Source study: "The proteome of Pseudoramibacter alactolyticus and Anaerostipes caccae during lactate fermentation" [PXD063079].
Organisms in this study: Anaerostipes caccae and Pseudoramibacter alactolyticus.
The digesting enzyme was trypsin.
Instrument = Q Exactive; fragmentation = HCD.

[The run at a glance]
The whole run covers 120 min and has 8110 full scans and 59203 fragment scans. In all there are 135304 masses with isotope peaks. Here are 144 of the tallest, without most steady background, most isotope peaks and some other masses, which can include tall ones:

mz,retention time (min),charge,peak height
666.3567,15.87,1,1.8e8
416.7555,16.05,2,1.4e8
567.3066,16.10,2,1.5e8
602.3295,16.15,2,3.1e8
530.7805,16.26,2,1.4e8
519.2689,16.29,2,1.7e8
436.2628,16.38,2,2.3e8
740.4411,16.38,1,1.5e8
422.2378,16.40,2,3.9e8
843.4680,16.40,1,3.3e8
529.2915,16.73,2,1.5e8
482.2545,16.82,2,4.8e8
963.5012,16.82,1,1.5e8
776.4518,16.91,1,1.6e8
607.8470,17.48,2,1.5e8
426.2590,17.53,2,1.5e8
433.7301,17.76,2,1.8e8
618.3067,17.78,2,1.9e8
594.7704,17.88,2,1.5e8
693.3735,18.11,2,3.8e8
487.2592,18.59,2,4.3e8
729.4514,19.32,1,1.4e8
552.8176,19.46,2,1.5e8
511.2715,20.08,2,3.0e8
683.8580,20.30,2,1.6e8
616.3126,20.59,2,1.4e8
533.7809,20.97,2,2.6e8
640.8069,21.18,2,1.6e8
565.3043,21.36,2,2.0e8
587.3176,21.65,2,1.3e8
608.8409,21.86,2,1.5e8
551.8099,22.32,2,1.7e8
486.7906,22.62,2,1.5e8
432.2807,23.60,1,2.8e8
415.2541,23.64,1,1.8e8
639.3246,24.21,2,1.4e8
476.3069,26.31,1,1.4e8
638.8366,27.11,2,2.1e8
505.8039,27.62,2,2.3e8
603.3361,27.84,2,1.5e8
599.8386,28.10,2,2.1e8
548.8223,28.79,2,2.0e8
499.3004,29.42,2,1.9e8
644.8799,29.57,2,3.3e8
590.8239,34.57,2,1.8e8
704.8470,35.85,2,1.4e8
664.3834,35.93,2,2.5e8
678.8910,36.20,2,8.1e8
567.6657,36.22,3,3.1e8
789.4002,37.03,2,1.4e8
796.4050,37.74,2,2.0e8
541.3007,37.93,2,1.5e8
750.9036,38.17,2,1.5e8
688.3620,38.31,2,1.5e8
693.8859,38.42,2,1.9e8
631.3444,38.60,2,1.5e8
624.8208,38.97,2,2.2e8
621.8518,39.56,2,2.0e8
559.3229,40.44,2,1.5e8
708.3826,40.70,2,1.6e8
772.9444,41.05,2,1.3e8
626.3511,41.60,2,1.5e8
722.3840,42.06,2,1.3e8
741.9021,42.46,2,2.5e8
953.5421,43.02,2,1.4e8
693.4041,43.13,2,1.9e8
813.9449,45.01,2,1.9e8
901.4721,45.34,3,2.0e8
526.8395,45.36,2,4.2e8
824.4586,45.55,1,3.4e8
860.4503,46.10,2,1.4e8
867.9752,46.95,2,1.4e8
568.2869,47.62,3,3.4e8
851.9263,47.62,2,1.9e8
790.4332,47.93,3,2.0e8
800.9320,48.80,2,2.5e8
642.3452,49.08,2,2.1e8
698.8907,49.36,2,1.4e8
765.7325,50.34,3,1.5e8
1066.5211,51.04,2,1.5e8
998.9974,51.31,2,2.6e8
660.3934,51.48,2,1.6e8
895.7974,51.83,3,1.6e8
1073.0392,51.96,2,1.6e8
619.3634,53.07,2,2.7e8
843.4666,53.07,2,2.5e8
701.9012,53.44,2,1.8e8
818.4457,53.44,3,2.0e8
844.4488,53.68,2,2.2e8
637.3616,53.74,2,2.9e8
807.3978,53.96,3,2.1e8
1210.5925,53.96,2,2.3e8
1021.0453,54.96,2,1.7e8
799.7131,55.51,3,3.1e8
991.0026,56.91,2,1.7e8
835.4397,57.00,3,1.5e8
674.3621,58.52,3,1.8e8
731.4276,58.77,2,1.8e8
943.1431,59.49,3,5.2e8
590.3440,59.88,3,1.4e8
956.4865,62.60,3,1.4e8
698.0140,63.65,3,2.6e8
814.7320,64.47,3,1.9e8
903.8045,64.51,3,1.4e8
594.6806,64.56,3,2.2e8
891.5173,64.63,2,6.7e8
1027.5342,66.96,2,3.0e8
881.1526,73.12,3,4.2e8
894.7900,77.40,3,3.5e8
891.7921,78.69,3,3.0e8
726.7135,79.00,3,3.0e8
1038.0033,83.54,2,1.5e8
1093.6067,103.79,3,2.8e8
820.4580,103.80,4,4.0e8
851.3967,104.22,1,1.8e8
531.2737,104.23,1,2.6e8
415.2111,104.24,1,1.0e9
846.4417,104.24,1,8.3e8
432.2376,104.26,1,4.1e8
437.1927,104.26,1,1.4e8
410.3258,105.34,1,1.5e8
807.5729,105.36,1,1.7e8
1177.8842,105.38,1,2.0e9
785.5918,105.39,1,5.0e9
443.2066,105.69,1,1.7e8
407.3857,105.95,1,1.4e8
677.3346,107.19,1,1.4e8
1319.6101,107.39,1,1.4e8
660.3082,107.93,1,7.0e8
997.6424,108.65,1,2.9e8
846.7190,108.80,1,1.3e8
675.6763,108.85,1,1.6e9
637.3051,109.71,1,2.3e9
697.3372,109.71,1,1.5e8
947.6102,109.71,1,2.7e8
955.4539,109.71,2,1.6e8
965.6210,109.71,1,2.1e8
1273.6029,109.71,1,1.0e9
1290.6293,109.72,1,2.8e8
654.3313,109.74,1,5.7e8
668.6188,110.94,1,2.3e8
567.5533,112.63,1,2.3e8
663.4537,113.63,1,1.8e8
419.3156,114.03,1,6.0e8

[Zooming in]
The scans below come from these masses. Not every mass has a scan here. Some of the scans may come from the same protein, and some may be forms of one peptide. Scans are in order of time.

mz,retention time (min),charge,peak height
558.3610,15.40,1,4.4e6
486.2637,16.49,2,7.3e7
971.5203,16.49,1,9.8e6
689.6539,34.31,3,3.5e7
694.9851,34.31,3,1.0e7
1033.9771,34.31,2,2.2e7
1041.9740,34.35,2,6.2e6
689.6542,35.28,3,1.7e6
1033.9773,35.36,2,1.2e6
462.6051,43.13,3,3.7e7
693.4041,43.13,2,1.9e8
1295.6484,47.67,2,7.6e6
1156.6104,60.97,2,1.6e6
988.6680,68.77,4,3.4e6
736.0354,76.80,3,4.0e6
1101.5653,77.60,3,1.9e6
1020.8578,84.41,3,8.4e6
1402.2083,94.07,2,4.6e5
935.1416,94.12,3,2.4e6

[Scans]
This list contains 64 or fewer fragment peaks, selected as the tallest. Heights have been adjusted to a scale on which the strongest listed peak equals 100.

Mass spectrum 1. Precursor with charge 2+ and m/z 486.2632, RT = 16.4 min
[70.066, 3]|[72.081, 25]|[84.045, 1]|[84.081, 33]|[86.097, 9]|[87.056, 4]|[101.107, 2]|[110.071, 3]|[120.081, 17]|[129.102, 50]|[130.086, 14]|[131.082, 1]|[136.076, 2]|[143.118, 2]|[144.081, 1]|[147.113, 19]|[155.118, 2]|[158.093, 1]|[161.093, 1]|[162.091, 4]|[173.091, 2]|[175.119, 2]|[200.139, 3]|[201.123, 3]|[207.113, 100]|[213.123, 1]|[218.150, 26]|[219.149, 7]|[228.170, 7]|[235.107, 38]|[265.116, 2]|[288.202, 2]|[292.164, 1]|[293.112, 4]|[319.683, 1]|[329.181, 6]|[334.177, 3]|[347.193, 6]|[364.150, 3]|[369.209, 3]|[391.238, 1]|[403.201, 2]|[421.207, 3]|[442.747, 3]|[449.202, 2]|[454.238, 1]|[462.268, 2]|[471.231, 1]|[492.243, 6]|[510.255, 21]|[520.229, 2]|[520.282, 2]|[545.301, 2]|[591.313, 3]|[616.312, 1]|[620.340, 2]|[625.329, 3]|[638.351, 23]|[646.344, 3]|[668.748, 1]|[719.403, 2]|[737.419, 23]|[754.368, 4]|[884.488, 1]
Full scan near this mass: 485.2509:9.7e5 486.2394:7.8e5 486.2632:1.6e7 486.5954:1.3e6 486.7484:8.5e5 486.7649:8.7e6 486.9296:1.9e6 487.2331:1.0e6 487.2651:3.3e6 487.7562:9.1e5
Rank 1: SFVKYEAK [very high]
Peak annotations: a2 at 207.113; y1-H2O at 129.102; b2 at 235.107; imm. K-NH3 at 84.081; y2 at 218.150; imm. V at 72.081; y6 at 737.419; y5 at 638.351; y4 at 510.255; y1 at 147.113; imm. F at 120.081; y1-NH3 at 130.086; VK internal at 228.170; y4-H2O at 492.243; y3 at 347.193; y3-H2O at 329.181; b6 at 754.368; YE internal at 293.112; b3 at 334.177; KYE internal at 421.207; y2-NH3 at 201.123; y2-H2O at 200.139; y7++ at 442.747; YEA internal at 364.150; b5 at 625.329; y6++ at 369.209; imm. K at 101.107; y5-H2O at 620.340; imm. Y at 136.076; y6-H2O at 719.403; b4 at 462.268; YE-CO internal at 265.116; imm. E-H2O at 84.045; KY internal at 292.164; y5++ at 319.683; y7 at 884.488

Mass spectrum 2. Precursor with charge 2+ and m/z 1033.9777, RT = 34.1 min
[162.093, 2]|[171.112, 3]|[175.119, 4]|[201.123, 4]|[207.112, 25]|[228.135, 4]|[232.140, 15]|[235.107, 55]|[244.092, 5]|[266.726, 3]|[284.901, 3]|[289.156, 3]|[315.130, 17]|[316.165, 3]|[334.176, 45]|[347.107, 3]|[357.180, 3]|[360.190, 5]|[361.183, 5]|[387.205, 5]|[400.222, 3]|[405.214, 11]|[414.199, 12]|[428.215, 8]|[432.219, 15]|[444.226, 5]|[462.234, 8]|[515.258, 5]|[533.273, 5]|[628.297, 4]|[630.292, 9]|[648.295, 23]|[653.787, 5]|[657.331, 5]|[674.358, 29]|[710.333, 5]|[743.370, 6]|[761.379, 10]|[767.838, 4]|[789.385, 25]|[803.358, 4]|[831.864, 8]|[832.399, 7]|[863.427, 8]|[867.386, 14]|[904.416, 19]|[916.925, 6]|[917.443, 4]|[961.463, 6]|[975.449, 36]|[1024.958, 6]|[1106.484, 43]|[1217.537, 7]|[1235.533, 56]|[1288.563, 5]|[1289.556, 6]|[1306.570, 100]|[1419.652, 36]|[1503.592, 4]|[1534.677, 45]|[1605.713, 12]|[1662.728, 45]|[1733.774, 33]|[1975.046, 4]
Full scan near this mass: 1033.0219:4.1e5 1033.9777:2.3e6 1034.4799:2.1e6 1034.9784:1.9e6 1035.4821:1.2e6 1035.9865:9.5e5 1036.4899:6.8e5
Rank 1: SFVAGADIAEMADDNKAEGR [very high]
Peak annotations: y12 at 1306.570; y11 at 1235.533; b2 at 235.107; y14 at 1534.677; b3 at 334.176; y16 at 1662.728; y10 at 1106.484; y9 at 975.449; y13 at 1419.652; y17 at 1733.774; y6 at 674.358; a2 at 207.112; y7 at 789.385; b7 at 648.295; y8 at 904.416; AGAD internal at 315.130; y4 at 432.219; y2 at 232.140; y17++ at 867.386; y15 at 1605.713; b4 at 405.214; b8 at 761.379; b7-H2O at 630.292; y16++ at 831.864; b5 at 462.234; y18++ at 916.925; b10 at 961.463; precursor-H2O++ at 1024.958; y12-NH3 at 1289.556; b8-H2O at 743.370; b5-H2O at 444.226; y12-H2O at 1288.563; y6-NH3 at 657.331; y3 at 361.183; b6 at 533.273; GAD internal at 244.092; b6-H2O at 515.258; y12++ at 653.787; y13++ at 710.333; b4-H2O at 387.205; y14++ at 767.838; VAG internal at 228.135; y1 at 175.119; y15++ at 803.358; VA internal at 171.112; b3-H2O at 316.165

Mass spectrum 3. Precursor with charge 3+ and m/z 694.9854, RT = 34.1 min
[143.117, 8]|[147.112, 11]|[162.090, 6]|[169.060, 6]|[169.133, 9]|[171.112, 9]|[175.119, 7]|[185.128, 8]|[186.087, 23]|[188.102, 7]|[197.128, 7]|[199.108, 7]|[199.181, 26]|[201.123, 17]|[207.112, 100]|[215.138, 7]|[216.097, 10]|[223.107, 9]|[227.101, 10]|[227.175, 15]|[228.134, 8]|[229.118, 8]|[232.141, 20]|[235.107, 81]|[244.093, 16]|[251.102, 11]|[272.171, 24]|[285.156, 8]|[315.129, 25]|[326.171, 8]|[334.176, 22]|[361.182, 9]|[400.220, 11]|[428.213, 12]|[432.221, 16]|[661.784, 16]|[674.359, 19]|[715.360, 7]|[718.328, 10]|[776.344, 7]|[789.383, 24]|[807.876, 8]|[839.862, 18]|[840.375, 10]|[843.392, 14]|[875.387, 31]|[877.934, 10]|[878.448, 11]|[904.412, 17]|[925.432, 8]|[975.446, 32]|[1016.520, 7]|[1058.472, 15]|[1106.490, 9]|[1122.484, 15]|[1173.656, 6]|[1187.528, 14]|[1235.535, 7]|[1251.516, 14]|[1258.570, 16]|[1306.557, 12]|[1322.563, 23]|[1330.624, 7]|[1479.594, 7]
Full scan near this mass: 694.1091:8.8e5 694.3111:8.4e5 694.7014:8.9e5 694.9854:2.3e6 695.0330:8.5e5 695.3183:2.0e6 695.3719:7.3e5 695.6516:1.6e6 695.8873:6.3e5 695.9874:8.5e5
Relative to scan 2, this peptide measures about 15.99 Da heavier. Recurring here: that scan's y1, y2, y3, y4, y6, y7, y8 and y9. Moved by the same mass, divided by the ion's charge: that scan's y10 to 1122.484, y11 to 1251.516, y12 to 1322.563, y12++ to 661.784, y13++ to 718.328.
Rank 1: SFVAGADIAEM(+15.99)ADDNKAEGR [very high]
Peak annotations: a2 at 207.112; b2 at 235.107; y9 at 975.446; y17++ at 875.387; AGAD internal at 315.129; y7 at 789.383; y12 at 1322.563; b3 at 334.176; y2 at 232.141; y6 at 674.359; y16++ at 839.862; y8 at 904.412; DI-CO internal at 201.123; y4 at 432.221; GAD internal at 244.093; y12++ at 661.784; y12-CH4SO at 1258.570; y10 at 1122.484; y17-CH4SO++ at 843.392; y11 at 1251.516; y11-CH4SO at 1187.528; y13++ at 718.328; y3 at 361.182; VA internal at 171.112; VA-CO internal at 143.117; VAG internal at 228.134; IA internal at 185.128; DI internal at 229.118; y16-CH4SO++ at 807.876; y1 at 175.119

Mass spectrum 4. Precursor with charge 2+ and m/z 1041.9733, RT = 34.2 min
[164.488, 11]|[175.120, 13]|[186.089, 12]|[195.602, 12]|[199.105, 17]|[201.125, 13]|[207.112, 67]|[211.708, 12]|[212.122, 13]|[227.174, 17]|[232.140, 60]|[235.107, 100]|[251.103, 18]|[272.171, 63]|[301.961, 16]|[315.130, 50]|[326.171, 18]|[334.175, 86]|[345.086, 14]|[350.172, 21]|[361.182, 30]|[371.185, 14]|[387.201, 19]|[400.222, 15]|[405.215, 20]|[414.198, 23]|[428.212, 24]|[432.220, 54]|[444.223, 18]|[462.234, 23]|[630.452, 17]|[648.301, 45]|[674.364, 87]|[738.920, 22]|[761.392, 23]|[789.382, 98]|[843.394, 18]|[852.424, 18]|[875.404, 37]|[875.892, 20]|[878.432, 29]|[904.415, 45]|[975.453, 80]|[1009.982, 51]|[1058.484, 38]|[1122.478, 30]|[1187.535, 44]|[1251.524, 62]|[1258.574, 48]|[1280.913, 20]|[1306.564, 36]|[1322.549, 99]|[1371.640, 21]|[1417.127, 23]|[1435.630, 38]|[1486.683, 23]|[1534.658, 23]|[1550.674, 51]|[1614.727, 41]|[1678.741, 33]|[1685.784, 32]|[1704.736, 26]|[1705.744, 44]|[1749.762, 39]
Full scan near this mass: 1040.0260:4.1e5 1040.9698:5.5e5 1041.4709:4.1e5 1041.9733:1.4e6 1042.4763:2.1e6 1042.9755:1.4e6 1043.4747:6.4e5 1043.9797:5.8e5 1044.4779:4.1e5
Same neutral mass as scan 3, at another charge and at about the same time. Shared peaks include that scan's y6, y7, y8, y9, y10, y11, y12 and y17++.
Rank 1: SFVAGADIAEM(+15.99)ADDNKAEGR [very high]
Peak annotations: b2 at 235.107; y12 at 1322.549; y7 at 789.382; y6 at 674.364; b3 at 334.175; y9 at 975.453; a2 at 207.112; y11 at 1251.524; y2 at 232.140; y4 at 432.220; y14 at 1550.674; AGAD internal at 315.130; b7 at 648.301; y8 at 904.415; b17-NH3 at 1705.744; y11-CH4SO at 1187.535; y16-CH4SO at 1614.727; y17 at 1749.762; y13 at 1435.630; y10-CH4SO at 1058.484; y17++ at 875.404; y16 at 1678.741; y10 at 1122.478; y3 at 361.182; b17-H2O at 1704.736; y14-CH4SO at 1486.683; b5 at 462.234; b8 at 761.392; y13-CH4SO at 1371.640; b4 at 405.215; b4-H2O at 387.201; y17-CH4SO++ at 843.394; b5-H2O at 444.223; y1 at 175.120

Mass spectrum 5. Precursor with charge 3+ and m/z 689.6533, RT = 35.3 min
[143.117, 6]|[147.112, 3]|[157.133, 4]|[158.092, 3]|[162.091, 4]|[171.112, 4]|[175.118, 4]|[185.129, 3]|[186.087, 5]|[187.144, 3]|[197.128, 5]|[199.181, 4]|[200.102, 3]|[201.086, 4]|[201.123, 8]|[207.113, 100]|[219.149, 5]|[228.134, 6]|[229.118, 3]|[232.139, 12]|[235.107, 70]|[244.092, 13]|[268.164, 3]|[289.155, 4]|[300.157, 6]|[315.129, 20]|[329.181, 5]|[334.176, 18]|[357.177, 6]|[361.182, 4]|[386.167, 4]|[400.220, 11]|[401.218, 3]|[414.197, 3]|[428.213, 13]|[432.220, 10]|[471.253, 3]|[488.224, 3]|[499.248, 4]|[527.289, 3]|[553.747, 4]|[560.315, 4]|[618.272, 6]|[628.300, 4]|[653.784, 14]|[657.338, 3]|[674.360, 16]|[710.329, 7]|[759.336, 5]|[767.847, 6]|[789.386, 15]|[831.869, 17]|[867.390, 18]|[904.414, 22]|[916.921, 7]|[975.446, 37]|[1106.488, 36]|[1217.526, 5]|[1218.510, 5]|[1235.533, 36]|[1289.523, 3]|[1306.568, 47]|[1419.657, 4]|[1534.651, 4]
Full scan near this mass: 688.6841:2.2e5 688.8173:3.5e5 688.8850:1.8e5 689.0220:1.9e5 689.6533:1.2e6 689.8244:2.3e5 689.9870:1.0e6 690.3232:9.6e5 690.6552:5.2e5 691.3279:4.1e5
The same neutral mass as scan 2, at another charge. Recurring here: that scan's y12, y12++, y13, y13++, y14++, y16++, y17++ and y18++.
Rank 1: SFVAGADIAEMADDNKAEGR [very high]
Peak annotations: a2 at 207.113; b2 at 235.107; y12 at 1306.568; y9 at 975.446; y11 at 1235.533; y10 at 1106.488; y8 at 904.414; AGAD internal at 315.129; y17++ at 867.390; b3 at 334.176; y16++ at 831.869; y6 at 674.360; y7 at 789.386; y12++ at 653.784; GAD internal at 244.092; y2 at 232.139; y4 at 432.220; DI-CO internal at 201.123; y13++ at 710.329; y18++ at 916.921; VAG internal at 228.134; ADI internal at 300.157; y14++ at 767.847; y11++ at 618.272; GADI internal at 357.177; VA-CO internal at 143.117; y11-H2O at 1217.526; y11-NH3 at 1218.510; KAE internal at 329.181; y14-NH3++ at 759.336; y1 at 175.118; VA internal at 171.112; y3 at 361.182; IA-CO internal at 157.133; y5 at 560.315; y13 at 1419.657; y10++ at 553.747; AE internal at 201.086; y6-NH3 at 657.338; IA internal at 185.129; DI internal at 229.118; AGA internal at 200.102; y9++ at 488.224; y1-NH3 at 158.092; y12-NH3 at 1289.523

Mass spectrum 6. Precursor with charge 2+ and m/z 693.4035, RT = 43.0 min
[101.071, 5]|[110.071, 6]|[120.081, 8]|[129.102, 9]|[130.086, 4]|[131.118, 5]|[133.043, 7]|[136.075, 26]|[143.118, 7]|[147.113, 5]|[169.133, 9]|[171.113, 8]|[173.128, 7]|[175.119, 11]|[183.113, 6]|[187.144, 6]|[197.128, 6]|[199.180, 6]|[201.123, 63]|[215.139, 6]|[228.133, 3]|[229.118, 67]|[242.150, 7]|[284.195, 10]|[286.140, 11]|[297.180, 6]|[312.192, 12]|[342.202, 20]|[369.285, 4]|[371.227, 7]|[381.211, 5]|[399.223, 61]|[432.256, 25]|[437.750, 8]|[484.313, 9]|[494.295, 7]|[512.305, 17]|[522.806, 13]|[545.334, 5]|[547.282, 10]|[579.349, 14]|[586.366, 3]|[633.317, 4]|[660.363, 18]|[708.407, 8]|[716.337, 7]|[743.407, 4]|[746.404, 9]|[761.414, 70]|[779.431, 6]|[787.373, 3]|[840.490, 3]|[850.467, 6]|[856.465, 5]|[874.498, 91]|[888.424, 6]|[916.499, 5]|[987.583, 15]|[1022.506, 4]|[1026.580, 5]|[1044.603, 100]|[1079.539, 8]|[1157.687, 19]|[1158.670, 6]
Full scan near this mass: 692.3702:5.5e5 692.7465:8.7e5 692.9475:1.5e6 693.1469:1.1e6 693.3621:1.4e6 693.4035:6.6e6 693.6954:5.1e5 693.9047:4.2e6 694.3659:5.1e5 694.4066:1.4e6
Rank 1: DLIGIITIDREK [very high]
Peak annotations: y9 at 1044.603; y7 at 874.498; y6 at 761.414; b2 at 229.118; a2 at 201.123; b4 at 399.223; y3 at 432.256; b3 at 342.202; y10 at 1157.687; y5 at 660.363; b5 at 512.305; y8 at 987.583; y10++ at 579.349; y9++ at 522.806; y4 at 547.282; LIG internal at 284.195; a5 at 484.313; y1-H2O at 129.102; IG internal at 171.113; y7++ at 437.750; IG-CO internal at 143.118; a4 at 371.227; y8++ at 494.295; IT-CO internal at 187.144; IT internal at 215.139; IT-H2O internal at 197.128; y1 at 147.113; y6++ at 381.211; y1-NH3 at 130.086; y6-H2O at 743.407

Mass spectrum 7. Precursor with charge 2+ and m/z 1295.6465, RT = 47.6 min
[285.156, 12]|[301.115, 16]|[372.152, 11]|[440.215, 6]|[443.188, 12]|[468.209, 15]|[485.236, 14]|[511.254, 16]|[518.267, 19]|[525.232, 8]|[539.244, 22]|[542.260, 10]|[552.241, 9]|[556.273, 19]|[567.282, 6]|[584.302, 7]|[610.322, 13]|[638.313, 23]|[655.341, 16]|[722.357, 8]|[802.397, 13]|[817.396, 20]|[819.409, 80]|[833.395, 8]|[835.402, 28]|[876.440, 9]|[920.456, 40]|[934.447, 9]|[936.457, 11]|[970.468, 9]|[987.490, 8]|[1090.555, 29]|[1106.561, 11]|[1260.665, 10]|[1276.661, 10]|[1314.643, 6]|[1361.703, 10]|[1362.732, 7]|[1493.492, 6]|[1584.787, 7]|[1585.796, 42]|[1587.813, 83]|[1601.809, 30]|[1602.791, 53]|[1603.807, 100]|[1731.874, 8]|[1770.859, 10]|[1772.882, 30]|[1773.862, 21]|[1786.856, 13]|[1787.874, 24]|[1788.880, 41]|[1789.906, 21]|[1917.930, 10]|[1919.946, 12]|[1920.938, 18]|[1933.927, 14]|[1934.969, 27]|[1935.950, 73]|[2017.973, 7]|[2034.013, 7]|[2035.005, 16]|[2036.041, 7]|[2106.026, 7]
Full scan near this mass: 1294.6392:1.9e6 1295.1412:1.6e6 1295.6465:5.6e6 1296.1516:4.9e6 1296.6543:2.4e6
Rank 1: no reliable match

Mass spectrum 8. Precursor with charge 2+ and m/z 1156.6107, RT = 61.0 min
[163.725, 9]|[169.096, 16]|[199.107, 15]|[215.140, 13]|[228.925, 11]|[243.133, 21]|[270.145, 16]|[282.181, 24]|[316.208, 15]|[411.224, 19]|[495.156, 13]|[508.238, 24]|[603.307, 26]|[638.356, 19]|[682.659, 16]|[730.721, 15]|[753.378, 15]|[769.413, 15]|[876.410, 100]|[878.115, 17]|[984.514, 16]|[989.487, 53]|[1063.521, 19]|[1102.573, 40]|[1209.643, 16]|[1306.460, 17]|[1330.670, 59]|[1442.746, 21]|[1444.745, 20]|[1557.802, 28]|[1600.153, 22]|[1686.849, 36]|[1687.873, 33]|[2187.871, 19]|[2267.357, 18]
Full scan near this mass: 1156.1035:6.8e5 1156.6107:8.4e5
Rank 1: IETPALENIDLLLGSEGGDNLK as its M+1 isotope [high]
Peak annotations: y9 at 876.410; y13 at 1330.670; y10 at 989.487; y11 at 1102.573; y16 at 1686.849; y15 at 1557.802; y6 at 603.307; PAL internal at 282.181; b2 at 243.133; PALE internal at 411.224; y19++ at 984.514; b11 at 1209.643; TPA internal at 270.145; PA internal at 169.096; TP internal at 199.107; a2 at 215.140

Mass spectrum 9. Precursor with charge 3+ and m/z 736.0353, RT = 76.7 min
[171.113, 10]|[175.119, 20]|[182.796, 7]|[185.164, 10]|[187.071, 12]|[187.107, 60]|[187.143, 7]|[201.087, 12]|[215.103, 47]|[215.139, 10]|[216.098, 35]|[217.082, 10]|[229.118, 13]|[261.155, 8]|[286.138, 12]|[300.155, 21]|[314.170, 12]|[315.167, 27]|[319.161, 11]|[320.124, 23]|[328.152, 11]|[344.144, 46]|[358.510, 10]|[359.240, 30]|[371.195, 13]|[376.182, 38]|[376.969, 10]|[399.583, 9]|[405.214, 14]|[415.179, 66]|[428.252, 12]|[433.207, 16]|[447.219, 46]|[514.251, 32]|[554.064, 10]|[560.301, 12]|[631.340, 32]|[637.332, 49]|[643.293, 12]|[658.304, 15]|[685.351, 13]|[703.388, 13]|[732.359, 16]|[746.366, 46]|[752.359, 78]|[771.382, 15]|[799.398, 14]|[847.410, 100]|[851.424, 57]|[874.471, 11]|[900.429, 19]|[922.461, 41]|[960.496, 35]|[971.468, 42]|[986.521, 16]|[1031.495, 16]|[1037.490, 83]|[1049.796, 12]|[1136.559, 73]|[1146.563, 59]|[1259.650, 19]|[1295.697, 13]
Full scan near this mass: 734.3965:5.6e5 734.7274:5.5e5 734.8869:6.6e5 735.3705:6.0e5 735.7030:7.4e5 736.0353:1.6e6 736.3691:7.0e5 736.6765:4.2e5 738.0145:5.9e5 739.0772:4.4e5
Rank 1: SQVLDDLEAVVDAVDYDAIR [very high]
Peak annotations: y9 at 1037.490; y6 at 752.359; y10 at 1136.559; y7 at 851.424; y5 at 637.332; LDD internal at 344.144; b9 at 971.468; y8 at 922.461; b2 at 216.098; y3 at 359.240; b3 at 315.167; EAV internal at 300.155; y1 at 175.119; b8 at 900.429; b7 at 771.382; b6 at 658.304; LEA internal at 314.170; b4 at 428.252; VDA internal at 286.138

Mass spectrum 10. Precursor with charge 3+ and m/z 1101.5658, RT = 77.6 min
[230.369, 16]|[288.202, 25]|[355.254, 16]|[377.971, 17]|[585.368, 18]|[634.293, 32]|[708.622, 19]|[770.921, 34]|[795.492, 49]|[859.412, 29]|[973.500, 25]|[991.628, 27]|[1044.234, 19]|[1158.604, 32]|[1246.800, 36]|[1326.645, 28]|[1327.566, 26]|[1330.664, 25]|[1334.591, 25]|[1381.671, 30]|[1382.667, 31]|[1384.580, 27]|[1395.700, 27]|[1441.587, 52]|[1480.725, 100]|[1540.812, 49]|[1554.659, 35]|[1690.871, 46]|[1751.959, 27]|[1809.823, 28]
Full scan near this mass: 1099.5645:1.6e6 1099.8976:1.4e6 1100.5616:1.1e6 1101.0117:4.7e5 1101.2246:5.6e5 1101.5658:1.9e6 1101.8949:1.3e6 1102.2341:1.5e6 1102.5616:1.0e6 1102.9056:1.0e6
Rank 1: KIETLPIPVIAAINGFALGGGC(+57.02)ELSM(+15.99)AC(+57.02)DIR [high]
Peak annotations: y13 at 1441.587; b7 at 795.492; b12 at 1246.800; y14 at 1554.659; y5 at 634.293; y12 at 1384.580; b9 at 991.628; y11 at 1327.566; y2 at 288.202; b5 at 585.368

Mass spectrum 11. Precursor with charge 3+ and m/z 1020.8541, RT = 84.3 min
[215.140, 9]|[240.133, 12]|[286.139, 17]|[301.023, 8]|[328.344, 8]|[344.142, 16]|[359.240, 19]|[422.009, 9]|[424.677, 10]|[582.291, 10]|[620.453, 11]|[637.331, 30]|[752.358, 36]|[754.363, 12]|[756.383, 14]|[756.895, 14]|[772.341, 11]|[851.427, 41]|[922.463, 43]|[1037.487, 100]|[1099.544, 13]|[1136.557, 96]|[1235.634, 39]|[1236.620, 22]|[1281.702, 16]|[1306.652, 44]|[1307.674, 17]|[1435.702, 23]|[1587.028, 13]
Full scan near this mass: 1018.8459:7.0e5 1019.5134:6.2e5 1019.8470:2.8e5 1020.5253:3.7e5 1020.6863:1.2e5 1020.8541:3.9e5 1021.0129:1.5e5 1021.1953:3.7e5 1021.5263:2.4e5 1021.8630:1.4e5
Rank 1: EKALNALNSQVLDDLEAVVDAVDYDAIR as its M+1 isotope [moderate]; EKALNALN(+0.98)SQVLDDLEAVVDAVDYDAIR [very low]; EKALN(+0.98)ALNSQVLDDLEAVVDAVDYDAIR [very low]
A deamidated peptide is hard to tell from a heavier isotope of the unmodified one.
Peak annotations (best match): y9 at 1037.487; y10 at 1136.557; y12 at 1306.652; y8 at 922.463; y7 at 851.427; y11 at 1235.634; y6 at 752.358; y5 at 637.331; y13 at 1435.702; y3 at 359.240; VDA internal at 286.139; LDD internal at 344.142; b12 at 1281.702; b14++ at 756.383; b2-H2O at 240.133

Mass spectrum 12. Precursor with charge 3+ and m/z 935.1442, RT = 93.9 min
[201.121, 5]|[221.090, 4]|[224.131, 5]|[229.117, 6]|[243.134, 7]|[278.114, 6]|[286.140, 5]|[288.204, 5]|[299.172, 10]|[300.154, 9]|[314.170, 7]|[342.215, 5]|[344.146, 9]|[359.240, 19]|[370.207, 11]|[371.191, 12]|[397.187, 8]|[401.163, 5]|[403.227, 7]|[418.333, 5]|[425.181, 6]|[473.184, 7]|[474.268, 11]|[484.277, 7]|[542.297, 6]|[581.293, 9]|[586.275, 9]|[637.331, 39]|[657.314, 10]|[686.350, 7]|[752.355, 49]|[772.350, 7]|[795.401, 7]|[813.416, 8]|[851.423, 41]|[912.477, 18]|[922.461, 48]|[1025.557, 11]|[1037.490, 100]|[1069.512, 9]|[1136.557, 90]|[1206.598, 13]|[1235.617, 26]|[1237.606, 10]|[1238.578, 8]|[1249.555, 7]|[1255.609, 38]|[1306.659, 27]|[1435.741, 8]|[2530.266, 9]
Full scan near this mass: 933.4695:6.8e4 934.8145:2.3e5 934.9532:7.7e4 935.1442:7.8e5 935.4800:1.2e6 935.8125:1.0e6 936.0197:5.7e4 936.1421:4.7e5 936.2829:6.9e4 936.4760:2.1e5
Relative to scan 9, the neutral mass is about 597.33 Da heavier. Recurring here: that scan's y3, y5, y6, y7, y8, y9 and y10. Shifted by that mass: that scan's b2 to 813.416 (b8 here), b3 to 912.477 (b9 here), b4 to 1025.557 (b10 here), b6 to 1255.609 (b12 here).
Rank 1: ALN(+0.98)ALNSQVLDDLEAVVDAVDYDAIR [high]
Peak annotations: y9 at 1037.490; y10 at 1136.557; y6 at 752.355; y8 at 922.461; y7 at 851.423; y5 at 637.331; b12 at 1255.609; y12 at 1306.659; y11 at 1235.617; y3 at 359.240; b9 at 912.477; b4 at 371.191; b10 at 1025.557; y4 at 474.268; ALN internal at 299.172; b12-H2O at 1237.606; b3 at 300.154; b6-NH3 at 581.293; LDD internal at 344.146; b8 at 813.416; b12-NH3 at 1238.578; b5 at 484.277; DDLE internal at 473.184; b8-H2O at 795.401; LEA internal at 314.170; LE internal at 243.134; LN(+0.98) internal at 229.117; y3-NH3 at 342.215; VDA internal at 286.140; y2 at 288.204; DAVD internal at 401.163; LN(+0.98)-CO internal at 201.121

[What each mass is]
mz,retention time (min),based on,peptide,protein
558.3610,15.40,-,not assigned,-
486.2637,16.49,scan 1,SFVKYEAK,crt
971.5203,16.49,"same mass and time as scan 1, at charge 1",SFVKYEAK,crt
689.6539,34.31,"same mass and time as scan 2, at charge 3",SFVAGADIAEMADDNKAEGR,crt
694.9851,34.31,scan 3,SFVAGADIAEM(+15.99)ADDNKAEGR,crt
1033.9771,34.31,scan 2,SFVAGADIAEMADDNKAEGR,crt
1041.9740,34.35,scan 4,SFVAGADIAEM(+15.99)ADDNKAEGR,crt
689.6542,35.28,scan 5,SFVAGADIAEMADDNKAEGR,crt
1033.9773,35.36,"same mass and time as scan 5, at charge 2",SFVAGADIAEMADDNKAEGR,crt
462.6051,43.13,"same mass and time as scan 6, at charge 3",DLIGIITIDREK,crt
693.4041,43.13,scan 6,DLIGIITIDREK,crt
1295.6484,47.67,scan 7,not assigned,-
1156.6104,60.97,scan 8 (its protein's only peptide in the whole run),IETPALENIDLLLGSEGGDNLK as its M+1 isotope,Histidine--tRNA ligase (E6MH43) (rests on one peptide)
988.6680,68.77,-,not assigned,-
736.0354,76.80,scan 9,SQVLDDLEAVVDAVDYDAIR,crt
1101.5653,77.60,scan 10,KIETLPIPVIAAINGFALGGGC(+57.02)ELSM(+15.99)AC(+57.02)DIR,crt
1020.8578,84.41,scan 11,EKALNALNSQVLDDLEAVVDAVDYDAIR as its M+1 isotope (uncertain),crt
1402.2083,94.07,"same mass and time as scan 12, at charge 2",ALN(+0.98)ALNSQVLDDLEAVVDAVDYDAIR,crt
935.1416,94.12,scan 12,ALN(+0.98)ALNSQVLDDLEAVVDAVDYDAIR,crt

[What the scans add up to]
- Scans 1, 2, 3, 4, 5, 6, 9, 10, 11 and 12: 7 peptides of short-chain-enoyl-CoA hydratase (crt, E6MHW1). These scans cover residues 2-47, 58-77 and 89-119 of its 258 residues.